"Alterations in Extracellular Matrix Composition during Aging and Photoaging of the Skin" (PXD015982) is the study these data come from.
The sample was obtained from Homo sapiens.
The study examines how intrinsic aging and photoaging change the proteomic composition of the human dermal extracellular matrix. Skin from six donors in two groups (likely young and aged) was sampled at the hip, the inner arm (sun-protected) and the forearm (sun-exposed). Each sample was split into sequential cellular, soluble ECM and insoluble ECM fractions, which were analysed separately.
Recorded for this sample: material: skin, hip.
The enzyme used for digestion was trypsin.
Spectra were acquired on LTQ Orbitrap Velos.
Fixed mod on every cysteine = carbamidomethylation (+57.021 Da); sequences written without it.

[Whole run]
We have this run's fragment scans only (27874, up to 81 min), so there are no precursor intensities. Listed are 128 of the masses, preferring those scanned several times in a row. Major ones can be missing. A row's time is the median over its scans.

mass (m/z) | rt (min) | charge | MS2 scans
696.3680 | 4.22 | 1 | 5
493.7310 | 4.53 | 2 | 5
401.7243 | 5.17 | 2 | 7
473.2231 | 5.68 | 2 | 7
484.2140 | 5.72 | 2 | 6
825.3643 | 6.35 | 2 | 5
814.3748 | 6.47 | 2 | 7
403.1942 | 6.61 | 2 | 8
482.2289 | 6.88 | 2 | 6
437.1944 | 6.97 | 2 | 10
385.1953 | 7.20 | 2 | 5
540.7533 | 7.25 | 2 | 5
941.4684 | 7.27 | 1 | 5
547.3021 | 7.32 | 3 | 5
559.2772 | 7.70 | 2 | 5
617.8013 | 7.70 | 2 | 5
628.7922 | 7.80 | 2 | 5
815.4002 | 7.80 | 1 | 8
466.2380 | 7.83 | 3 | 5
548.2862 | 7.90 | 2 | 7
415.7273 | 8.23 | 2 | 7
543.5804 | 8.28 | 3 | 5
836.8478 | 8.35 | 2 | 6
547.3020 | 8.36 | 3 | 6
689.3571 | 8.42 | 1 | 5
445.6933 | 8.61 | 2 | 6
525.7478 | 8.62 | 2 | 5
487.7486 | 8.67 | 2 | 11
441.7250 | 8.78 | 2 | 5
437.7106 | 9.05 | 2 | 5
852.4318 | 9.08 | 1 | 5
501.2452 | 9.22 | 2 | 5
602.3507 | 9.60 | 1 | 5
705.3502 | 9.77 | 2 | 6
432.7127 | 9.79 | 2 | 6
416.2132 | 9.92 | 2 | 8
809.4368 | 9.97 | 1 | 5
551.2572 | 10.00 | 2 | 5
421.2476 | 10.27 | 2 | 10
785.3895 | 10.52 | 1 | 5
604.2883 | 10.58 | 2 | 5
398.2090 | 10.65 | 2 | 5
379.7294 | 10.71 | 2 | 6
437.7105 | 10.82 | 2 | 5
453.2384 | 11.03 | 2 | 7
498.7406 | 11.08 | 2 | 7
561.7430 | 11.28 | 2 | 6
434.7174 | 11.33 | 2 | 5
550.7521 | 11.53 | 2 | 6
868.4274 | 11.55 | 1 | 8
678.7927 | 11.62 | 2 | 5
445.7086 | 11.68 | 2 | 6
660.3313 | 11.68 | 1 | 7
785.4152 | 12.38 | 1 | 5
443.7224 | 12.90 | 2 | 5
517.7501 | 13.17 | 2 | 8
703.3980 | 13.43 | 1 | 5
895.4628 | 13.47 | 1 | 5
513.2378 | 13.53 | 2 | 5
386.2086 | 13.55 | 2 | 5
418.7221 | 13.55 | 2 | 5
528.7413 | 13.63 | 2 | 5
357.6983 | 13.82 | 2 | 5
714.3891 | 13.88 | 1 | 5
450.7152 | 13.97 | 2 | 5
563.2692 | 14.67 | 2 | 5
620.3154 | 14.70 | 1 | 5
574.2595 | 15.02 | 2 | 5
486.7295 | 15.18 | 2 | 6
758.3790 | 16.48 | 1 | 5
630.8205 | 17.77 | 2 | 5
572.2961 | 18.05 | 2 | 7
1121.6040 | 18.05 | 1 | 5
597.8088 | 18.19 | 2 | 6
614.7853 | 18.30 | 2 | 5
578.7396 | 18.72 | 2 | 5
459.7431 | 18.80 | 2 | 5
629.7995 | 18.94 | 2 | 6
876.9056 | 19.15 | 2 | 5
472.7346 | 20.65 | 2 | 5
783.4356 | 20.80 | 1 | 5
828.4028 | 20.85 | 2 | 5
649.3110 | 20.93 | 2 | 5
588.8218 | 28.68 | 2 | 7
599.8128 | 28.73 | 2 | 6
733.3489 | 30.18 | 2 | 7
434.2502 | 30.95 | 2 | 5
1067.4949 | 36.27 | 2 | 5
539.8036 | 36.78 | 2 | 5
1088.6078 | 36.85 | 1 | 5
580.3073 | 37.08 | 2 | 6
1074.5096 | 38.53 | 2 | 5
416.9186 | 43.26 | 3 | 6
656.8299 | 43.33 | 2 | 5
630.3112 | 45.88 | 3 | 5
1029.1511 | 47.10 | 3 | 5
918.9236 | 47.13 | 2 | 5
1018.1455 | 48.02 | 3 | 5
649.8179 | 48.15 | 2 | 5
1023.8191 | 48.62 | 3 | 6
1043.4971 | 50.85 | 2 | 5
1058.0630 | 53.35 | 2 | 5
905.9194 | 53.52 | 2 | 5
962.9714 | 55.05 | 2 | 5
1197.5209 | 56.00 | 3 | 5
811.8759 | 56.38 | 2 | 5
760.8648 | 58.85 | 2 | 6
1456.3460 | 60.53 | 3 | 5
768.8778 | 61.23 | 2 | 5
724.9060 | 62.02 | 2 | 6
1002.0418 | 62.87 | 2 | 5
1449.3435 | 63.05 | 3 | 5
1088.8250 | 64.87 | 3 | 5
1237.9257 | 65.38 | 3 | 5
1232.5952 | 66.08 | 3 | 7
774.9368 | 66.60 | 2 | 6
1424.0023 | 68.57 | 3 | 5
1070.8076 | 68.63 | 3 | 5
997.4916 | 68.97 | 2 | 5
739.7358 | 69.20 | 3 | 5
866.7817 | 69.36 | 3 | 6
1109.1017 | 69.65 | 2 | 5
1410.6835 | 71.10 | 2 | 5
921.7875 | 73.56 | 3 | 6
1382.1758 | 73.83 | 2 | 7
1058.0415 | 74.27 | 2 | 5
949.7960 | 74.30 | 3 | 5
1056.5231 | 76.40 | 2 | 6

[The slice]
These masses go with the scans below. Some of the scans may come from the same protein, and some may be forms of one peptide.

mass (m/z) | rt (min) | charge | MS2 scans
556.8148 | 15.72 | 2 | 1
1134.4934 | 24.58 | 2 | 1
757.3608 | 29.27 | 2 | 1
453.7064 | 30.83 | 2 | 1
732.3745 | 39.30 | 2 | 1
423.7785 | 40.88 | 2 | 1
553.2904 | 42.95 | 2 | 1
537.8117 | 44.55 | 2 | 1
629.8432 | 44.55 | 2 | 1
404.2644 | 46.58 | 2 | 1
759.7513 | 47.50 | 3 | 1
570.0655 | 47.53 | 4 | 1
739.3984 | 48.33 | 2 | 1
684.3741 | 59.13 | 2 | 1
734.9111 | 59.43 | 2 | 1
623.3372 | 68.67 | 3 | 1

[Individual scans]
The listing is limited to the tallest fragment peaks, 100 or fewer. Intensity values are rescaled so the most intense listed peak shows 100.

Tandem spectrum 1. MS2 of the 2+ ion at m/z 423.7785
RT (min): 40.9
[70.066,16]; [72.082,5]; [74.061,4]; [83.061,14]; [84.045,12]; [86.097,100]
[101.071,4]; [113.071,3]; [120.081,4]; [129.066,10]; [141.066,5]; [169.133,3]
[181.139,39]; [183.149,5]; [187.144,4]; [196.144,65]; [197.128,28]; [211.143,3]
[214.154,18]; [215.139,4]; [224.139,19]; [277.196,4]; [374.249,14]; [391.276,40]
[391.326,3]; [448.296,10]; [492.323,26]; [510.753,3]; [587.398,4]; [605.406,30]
Fragment matches: 86.10 [L/I immonium], 391.28 [y3], 181.14 [y1], 605.41 [y5], 197.13 [internal LT-H2O], 492.32 [y4], 224.14 [b2-H2O], 214.15 [a2], 70.07 [P immonium], 374.25 [y3-NH3], 84.05 [Q-NH3 immonium], 183.15 [internal PL-CO], 101.07 [a1], 587.40 [y5-H2O], 215.14 [internal LT], 74.06 [T immonium], 187.14 [internal LT-CO], 277.20 [y2-NH3], 211.14 [internal PL]
Proposed peptides:
1. QLLTPLR[+6.0201] | near certain

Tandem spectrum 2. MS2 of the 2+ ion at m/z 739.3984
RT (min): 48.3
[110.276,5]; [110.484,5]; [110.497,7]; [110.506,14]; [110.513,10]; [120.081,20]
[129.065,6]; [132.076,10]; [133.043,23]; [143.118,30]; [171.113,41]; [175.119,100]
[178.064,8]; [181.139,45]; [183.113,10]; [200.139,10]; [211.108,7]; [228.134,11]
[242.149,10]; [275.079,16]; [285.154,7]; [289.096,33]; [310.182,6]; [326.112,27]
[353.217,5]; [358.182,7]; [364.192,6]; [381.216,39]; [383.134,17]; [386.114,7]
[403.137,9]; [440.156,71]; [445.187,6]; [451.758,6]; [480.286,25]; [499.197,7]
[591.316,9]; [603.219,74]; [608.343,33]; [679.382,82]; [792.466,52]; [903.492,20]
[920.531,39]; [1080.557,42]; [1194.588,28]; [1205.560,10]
Fragment matches: 679.38 [y6], 792.47 [y7], 181.14 [y1], 1080.56 [y9], 171.11 [b2], 381.22 [y3], 920.53 [y8], 608.34 [y5], 289.10 [internal CQ], 143.12 [a2], 1194.59 [y10], 480.29 [y4], 133.04 [C(cam) immonium], 903.49 [y8-NH3], 275.08 [internal NC], 228.13 [internal LN], 242.15 [internal QL], 200.14 [internal LN-CO], 403.14 [internal NCQ], 591.32 [y5-NH3], 285.15 [internal GLN], 445.19 [internal GLNC], 364.19 [y3-NH3], 451.76 [y8-H2O++], 310.18 [y2]
Proposed peptides:
1. IGLNCQLAQVAER[+6.0201] | near certain

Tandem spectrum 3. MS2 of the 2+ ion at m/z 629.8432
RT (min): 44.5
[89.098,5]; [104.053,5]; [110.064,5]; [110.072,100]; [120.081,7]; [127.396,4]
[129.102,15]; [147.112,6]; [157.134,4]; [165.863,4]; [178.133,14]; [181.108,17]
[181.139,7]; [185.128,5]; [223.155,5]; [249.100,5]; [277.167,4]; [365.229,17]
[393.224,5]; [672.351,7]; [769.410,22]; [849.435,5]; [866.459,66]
Fragment matches: 110.07 [H immonium], 866.46 [y7], 769.41 [y6], 365.23 [a4], 672.35 [y5], 120.08 [F immonium], 181.14 [y1], 849.44 [y7-NH3], 393.22 [b4], 185.13 [b2], 157.13 [a2]
Proposed peptides:
1. LAAHPPFASWR[+6.0201] | near certain

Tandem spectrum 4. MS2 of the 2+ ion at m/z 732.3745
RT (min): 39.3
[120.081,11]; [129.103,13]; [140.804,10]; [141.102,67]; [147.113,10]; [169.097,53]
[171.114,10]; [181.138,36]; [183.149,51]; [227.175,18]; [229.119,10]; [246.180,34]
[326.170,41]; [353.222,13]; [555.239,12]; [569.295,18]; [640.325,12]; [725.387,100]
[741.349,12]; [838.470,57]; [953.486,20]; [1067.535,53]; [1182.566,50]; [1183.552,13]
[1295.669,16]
Fragment matches: 725.39 [y7], 141.10 [a2], 838.47 [y8], 169.10 [b2], 1067.54 [y10], 1182.57 [b12], 326.17 [internal PLD], 181.14 [y1], 953.49 [y9], 569.30 [y5], 1295.67 [y12], 353.22 [y3], 555.24 [internal PLDND], 229.12 [internal LD], 171.11 [internal IG]
Proposed peptides:
1. APLDNDIGVSEATR[+6.0201] | near certain

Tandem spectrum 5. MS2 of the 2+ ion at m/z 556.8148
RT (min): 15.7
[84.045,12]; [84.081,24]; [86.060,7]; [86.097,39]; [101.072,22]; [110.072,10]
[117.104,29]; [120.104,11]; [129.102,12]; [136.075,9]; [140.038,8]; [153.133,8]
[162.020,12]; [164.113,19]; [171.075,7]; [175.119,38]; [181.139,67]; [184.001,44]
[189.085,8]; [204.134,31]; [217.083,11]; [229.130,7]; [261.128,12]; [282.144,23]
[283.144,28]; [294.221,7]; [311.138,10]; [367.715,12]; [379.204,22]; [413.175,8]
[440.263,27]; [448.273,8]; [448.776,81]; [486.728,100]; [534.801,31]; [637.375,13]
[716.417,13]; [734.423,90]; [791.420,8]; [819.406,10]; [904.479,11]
Fragment matches: 734.42 [y6], 448.78 [y7++], 181.14 [y1], 86.10 [L/I immonium], 440.26 [y7-NH3++], 282.14 [b5++], 379.20 [b3], 101.07 [Q immonium], 164.11 [y1-NH3], 716.42 [y6-H2O], 637.38 [y5], 367.72 [y6++], 84.05 [Q-NH3 immonium], 217.08 [b2], 819.41 [b7], 189.09 [a2], 294.22 [y2]
Proposed peptides:
1. TDR[+6.0201]PSQQLR[+6.0201] | near certain

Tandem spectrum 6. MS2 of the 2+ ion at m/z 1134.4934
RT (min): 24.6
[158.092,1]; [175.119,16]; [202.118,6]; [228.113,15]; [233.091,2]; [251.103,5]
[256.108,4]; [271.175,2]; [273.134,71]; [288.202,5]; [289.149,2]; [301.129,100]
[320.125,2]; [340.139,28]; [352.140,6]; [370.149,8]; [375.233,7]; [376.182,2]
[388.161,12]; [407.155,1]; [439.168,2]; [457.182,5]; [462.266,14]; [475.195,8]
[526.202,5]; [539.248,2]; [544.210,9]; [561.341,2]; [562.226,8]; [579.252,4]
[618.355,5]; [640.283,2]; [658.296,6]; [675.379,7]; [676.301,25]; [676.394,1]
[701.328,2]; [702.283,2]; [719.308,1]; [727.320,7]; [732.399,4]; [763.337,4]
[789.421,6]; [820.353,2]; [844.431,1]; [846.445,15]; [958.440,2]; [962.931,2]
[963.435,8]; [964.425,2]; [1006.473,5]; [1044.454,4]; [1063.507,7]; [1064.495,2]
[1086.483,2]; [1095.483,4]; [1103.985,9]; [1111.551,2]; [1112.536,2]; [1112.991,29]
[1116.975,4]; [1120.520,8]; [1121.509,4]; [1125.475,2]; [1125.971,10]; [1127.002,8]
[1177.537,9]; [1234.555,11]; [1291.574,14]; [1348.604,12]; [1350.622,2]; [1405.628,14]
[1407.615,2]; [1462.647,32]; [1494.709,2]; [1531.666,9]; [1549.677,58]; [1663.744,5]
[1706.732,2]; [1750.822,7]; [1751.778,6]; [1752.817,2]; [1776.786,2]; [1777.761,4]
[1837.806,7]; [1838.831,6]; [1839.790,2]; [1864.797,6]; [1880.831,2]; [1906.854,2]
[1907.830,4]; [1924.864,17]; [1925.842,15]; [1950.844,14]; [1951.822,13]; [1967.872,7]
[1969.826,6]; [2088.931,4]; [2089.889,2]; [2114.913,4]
Fragment matches: 301.13 [b2], 273.13 [a2], 1549.68 [y20], 1462.65 [y19], 175.12 [y1], 846.45 [y10], 462.27 [y4], 1291.57 [y16], 1405.63 [y18], 388.16 [b3], 1348.60 [y17], 1234.56 [y15], 1125.97 [prec-NH3++ isotope], 544.21 [b5-H2O], 1531.67 [y20-H2O], 1177.54 [y14], 562.23 [b5], 1120.52 [y13], 370.15 [b3-H2O], 475.20 [b4], 375.23 [y3], 1063.51 [y12], 675.38 [y7], 789.42 [y9], 1006.47 [y11], 457.18 [b4-H2O], 618.36 [y6], 251.10 [internal YS], 288.20 [y2], 732.40 [y8], 1125.48 [prec-NH3++], 702.28 [b16-H2O++], 233.09 [internal YS-H2O], 561.34 [y5], 271.18 [y2-NH3], 158.09 [y1-NH3]
Proposed peptides:
1. HYSSSRSGGGGGGGGCGGGGGVSSLR at M+1 | very likely

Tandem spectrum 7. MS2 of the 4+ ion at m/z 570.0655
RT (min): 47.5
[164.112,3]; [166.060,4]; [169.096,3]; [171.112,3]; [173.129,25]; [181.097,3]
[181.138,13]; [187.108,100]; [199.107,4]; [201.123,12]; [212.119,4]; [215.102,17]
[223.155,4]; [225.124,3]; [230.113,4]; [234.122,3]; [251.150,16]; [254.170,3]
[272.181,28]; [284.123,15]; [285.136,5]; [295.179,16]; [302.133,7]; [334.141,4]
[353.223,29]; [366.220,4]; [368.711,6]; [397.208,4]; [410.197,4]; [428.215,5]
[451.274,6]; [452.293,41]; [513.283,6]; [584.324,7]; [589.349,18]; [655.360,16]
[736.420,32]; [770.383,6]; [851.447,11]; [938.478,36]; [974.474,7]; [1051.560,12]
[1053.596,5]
Fragment matches: 187.11 [a2], 452.29 [y4], 938.48 [y8], 736.42 [y6], 353.22 [y3], 272.18 [internal HK[+6.0201]], 173.13 [internal SL-CO], 589.35 [y5], 215.10 [b2], 251.15 [internal LH], 295.18 [y5++], 284.12 [b3-H2O], 181.14 [y1], 1051.56 [y9], 201.12 [internal SL], 851.45 [y7], 302.13 [b3], 368.71 [y6++], 285.14 [internal FH], 428.22 [internal PTTQ], 230.11 [internal TQ], 397.21 [b4-H2O], 223.16 [internal LH-CO], 199.11 [internal PT], 171.11 [internal VA], 164.11 [y1-NH3], 181.10 [internal PT-H2O]
Proposed peptides:
1. DVSLLHK[+6.0201]PTTQISDFHVATR[+6.0201] | near certain

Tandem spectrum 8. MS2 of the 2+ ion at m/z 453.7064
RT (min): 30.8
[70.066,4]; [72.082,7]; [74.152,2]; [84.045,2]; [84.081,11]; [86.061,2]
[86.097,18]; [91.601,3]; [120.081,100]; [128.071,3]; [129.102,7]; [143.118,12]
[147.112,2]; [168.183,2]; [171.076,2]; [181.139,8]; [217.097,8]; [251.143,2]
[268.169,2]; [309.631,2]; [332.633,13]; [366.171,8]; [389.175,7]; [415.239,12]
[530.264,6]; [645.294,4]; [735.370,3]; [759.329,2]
Fragment matches: 120.08 [F immonium], 415.24 [y3], 181.14 [y1], 530.26 [y4], 645.29 [y5], 268.17 [y2], 759.33 [y6], 251.14 [y2-NH3]
Proposed peptides:
1. FNDDFSR[+6.0201] | near certain

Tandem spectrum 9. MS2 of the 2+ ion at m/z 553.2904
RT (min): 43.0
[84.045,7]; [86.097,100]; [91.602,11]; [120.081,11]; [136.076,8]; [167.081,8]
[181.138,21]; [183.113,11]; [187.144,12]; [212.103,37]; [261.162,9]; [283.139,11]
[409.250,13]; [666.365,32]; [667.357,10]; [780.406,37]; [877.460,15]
Fragment matches: 86.10 [L/I immonium], 780.41 [y6], 212.10 [internal PN], 666.37 [y5], 181.14 [y1], 877.46 [y7], 409.25 [y3], 283.14 [internal PNA], 84.05 [E-H2O immonium]
Proposed peptides:
1. IDPNAWVER[+6.0201] | near certain

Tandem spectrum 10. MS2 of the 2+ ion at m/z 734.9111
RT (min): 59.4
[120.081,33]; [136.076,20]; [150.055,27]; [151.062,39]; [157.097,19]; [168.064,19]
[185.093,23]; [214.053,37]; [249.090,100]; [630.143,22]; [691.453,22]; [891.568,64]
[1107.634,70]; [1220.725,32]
Fragment matches: 249.09 [b2], 1107.63 [y10], 891.57 [y8], 1220.73 [y11], 185.09 [b2-CH4SO], 691.45 [y6]
Proposed peptides:
1. TM[+15.9949]ITDSLAVVLQR[+6.0201] | very likely

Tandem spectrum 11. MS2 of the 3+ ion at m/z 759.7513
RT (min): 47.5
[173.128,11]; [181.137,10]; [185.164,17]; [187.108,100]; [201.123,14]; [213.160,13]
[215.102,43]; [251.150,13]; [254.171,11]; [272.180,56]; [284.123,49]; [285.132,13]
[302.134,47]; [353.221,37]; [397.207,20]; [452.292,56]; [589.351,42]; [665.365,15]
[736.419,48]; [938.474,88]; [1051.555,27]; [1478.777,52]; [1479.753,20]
Same neutral mass as scan 7, in a different charge state and at about the same time. The peaks in common include scan 7's b3, y1, y3, y4, y5, y6, y8 and y9.
Fragment matches: 187.11 [a2], 938.47 [y8], 272.18 [internal HK[+6.0201]], 452.29 [y4], 1478.78 [y13], 284.12 [b3-H2O], 736.42 [y6], 302.13 [b3], 215.10 [b2], 589.35 [y5], 353.22 [y3], 1051.56 [y9], 397.21 [b4-H2O], 665.37 [b6], 201.12 [internal SL], 251.15 [internal LH], 285.13 [internal FH], 173.13 [internal SL-CO], 181.14 [y1]
Proposed peptides:
1. DVSLLHK[+6.0201]PTTQISDFHVATR[+6.0201] | near certain

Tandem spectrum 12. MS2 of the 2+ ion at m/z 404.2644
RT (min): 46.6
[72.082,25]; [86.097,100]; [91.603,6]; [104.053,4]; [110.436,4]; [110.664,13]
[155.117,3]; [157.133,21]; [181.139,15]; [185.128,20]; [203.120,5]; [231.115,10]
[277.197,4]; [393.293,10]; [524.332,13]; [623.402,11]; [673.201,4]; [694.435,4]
Fragment matches: 86.10 [L/I immonium], 72.08 [V immonium], 157.13 [a2], 185.13 [b2], 181.14 [y1], 524.33 [y4], 623.40 [y5], 231.12 [internal VM], 393.29 [y3], 203.12 [internal VM-CO], 277.20 [y2-NH3], 104.05 [M immonium], 694.44 [y6]
Proposed peptides:
1. LAVMVLR[+6.0201] | near certain

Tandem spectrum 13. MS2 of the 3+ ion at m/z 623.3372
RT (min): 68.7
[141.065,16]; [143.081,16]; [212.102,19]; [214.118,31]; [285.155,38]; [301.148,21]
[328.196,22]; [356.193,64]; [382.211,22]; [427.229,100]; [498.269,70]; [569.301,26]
Fragment matches: 427.23 [b4], 498.27 [b5], 569.30 [b6], 143.08 [internal AA]
Proposed peptides:
1. LGQQAARQRAELEELR | toss-up

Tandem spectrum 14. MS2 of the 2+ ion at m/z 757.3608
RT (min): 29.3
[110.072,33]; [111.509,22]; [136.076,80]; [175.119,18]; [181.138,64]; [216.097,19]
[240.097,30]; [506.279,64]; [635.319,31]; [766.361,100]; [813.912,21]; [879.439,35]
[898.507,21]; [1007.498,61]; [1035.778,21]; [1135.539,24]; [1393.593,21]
Fragment matches: 766.36 [y6], 136.08 [Y immonium], 181.14 [y1], 506.28 [y4], 1007.50 [y8], 879.44 [y7], 110.07 [H immonium], 635.32 [y5], 216.10 [internal SQ]
Proposed peptides:
1. YSQQQLMETSHR[+6.0201] | near certain

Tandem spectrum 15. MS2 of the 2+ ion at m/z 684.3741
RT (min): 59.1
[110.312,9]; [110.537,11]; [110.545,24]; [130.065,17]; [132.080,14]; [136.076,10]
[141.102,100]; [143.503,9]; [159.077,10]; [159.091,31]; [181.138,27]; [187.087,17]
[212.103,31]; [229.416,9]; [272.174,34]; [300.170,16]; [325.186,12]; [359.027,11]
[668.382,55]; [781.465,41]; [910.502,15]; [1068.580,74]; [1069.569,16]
Fragment matches: 1068.58 [y9], 668.38 [y5], 781.47 [y6], 272.17 [a2], 212.10 [internal PN], 159.09 [W immonium], 181.14 [y1], 300.17 [b2], 910.50 [y7], 325.19 [internal IPN], 136.08 [Y immonium], 159.08 [internal SA]
Proposed peptides:
1. LWSAEIPNLYR[+6.0201] | near certain

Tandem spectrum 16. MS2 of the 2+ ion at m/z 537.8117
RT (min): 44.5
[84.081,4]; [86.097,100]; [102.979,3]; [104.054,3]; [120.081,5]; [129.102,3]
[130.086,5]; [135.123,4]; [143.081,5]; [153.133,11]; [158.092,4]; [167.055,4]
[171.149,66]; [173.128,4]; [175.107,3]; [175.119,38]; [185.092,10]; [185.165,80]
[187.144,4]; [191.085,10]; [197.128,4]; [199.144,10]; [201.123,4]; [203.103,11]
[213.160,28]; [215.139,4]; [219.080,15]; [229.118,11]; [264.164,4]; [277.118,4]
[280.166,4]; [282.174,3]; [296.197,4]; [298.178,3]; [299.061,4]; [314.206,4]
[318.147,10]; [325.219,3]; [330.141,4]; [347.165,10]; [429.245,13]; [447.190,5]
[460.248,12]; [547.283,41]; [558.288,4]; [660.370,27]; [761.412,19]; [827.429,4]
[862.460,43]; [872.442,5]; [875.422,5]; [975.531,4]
Fragment matches: 86.10 [L/I immonium], 185.17 [a2], 862.46 [y8], 547.28 [y5], 175.12 [y1], 213.16 [b2], 660.37 [y6], 761.41 [y7], 460.25 [y4], 203.10 [internal TT], 185.09 [internal TT-H2O], 347.17 [y3], 201.12 [internal LS], 173.13 [internal LS-CO], 215.14 [internal LT], 296.20 [b3-H2O], 158.09 [y1-NH3], 314.21 [b3], 330.14 [y3-NH3], 197.13 [internal LT-H2O], 187.14 [internal LT-CO], 975.53 [y9], 175.11 [internal TT-CO]
Proposed peptides:
1. VLTTLSLGDR | near certain

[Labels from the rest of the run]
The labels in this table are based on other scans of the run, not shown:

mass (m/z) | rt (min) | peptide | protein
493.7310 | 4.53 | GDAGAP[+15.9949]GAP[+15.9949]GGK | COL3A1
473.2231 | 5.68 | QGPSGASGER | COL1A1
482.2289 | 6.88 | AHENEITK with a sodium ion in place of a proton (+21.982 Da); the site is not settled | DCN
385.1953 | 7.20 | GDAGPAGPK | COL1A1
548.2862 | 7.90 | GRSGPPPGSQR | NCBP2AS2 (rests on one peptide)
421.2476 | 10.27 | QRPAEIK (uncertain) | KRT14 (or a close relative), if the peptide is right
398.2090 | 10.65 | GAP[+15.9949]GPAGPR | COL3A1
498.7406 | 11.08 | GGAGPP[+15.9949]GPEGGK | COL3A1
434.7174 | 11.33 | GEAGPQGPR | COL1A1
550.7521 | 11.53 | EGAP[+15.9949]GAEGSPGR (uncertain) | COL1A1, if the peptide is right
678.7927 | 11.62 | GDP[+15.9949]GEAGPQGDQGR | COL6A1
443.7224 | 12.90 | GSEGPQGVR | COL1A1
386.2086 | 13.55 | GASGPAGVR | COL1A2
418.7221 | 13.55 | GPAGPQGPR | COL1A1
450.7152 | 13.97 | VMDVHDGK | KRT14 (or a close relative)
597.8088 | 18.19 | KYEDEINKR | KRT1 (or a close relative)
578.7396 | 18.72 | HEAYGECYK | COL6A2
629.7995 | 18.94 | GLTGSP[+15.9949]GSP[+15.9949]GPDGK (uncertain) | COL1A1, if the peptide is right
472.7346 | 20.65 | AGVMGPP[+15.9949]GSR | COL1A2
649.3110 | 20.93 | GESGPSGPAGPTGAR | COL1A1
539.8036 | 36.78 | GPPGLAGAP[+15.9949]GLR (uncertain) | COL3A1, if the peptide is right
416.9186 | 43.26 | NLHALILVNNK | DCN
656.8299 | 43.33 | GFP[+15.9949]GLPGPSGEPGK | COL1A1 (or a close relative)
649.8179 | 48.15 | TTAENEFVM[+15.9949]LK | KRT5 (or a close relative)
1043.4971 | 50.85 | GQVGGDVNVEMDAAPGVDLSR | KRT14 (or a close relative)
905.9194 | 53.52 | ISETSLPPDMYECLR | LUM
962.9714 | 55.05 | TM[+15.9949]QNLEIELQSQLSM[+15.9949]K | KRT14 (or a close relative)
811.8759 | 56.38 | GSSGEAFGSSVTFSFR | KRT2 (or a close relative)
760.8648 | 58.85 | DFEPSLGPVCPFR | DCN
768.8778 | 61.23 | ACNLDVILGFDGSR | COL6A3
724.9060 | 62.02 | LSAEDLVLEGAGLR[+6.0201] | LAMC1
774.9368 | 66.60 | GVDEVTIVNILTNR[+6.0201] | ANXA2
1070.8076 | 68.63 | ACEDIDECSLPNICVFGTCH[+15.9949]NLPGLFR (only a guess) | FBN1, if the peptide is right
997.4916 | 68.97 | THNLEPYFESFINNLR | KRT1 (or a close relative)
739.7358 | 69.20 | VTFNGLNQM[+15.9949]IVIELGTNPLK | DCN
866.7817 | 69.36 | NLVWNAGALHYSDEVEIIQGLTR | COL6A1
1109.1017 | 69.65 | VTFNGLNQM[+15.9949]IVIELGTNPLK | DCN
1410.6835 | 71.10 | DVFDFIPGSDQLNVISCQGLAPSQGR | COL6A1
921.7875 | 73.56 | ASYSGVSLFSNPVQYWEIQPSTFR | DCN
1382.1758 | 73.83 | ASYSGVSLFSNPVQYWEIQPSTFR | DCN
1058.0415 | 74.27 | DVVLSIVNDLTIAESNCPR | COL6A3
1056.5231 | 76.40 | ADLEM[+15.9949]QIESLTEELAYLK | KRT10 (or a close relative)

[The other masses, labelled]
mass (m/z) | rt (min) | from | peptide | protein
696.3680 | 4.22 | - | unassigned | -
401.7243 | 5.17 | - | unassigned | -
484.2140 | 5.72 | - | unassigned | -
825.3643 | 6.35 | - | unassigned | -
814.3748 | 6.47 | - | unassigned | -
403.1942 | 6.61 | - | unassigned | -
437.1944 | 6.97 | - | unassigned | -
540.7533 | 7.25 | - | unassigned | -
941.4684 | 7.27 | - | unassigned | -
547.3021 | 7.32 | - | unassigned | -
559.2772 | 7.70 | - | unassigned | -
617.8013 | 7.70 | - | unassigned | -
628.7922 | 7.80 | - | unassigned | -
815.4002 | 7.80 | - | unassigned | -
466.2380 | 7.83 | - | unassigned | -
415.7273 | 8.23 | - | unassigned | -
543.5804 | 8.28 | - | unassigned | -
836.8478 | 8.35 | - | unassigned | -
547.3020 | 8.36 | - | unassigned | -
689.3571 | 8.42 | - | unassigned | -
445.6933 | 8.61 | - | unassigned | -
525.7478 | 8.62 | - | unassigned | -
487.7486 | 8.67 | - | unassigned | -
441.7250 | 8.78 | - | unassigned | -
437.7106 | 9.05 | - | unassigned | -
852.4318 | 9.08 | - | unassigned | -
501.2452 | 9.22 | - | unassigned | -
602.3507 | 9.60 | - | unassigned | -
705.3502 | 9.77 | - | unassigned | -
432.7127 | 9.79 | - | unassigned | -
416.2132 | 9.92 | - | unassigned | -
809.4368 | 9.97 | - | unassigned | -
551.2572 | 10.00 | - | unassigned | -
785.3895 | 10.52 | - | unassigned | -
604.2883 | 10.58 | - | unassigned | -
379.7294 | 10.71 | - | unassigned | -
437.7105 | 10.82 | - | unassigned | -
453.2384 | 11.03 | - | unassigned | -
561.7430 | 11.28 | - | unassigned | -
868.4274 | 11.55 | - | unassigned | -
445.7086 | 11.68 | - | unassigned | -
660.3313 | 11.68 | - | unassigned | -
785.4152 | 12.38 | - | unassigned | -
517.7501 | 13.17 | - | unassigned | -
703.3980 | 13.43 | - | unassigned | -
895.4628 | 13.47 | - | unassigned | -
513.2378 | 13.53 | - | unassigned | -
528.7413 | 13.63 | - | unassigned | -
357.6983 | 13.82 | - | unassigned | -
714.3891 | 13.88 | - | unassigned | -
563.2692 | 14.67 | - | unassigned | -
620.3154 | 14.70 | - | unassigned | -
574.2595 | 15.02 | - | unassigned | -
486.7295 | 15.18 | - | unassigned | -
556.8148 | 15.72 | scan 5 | TDR[+6.0201]PSQQLR[+6.0201] | lacZ
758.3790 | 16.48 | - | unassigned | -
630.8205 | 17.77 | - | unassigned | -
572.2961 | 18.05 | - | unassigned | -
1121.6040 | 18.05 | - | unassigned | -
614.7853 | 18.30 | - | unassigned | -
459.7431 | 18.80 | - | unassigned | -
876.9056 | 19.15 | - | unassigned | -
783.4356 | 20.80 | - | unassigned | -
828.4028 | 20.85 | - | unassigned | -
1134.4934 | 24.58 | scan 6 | HYSSSRSGGGGGGGGCGGGGGVSSLR at M+1 | KRT10 (or a close relative)
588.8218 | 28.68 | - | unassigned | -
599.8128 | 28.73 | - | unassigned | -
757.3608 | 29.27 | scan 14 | YSQQQLMETSHR[+6.0201] | lacZ
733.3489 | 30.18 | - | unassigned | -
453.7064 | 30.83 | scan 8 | FNDDFSR[+6.0201] | lacZ
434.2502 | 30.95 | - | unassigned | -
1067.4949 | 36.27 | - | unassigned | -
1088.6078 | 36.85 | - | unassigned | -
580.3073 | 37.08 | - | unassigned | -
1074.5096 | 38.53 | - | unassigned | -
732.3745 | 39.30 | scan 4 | APLDNDIGVSEATR[+6.0201] | lacZ
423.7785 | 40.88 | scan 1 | QLLTPLR[+6.0201] | lacZ
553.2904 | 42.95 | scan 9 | IDPNAWVER[+6.0201] | lacZ
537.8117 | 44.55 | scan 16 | VLTTLSLGDR | COL6A2
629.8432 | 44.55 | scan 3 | LAAHPPFASWR[+6.0201] | lacZ
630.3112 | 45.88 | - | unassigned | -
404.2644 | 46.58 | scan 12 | LAVMVLR[+6.0201] | lacZ
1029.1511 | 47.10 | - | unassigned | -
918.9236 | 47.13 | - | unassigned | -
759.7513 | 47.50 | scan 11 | DVSLLHK[+6.0201]PTTQISDFHVATR[+6.0201] | lacZ
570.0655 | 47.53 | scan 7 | DVSLLHK[+6.0201]PTTQISDFHVATR[+6.0201] | lacZ
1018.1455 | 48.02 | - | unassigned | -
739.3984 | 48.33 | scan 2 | IGLNCQLAQVAER[+6.0201] | lacZ
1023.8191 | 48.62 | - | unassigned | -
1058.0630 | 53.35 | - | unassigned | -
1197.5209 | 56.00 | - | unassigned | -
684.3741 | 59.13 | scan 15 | LWSAEIPNLYR[+6.0201] | lacZ
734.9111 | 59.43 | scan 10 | TM[+15.9949]ITDSLAVVLQR[+6.0201] | lacZ
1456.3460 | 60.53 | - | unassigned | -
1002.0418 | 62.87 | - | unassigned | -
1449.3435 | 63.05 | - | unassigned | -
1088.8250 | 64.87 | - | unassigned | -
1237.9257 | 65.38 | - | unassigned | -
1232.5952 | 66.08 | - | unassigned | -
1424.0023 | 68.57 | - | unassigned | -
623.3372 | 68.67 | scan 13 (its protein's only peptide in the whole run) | LGQQAARQRAELEELR (only a guess) | CEP131, if the peptide is right (rests on one peptide)
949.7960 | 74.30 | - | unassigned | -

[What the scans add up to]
- Scans 1, 2, 3, 4, 5, 7, 8, 9, 10, 11, 12, 14 and 15: 12 peptides of Beta-galactosidase (lacZ, P00722, Escherichia coli). These scans cover residues 2-14, 28-38, 45-53, 185-191, 212-238, 301-311, 776-782, 788-810, 883-895 and 963-974 of its 1024 residues.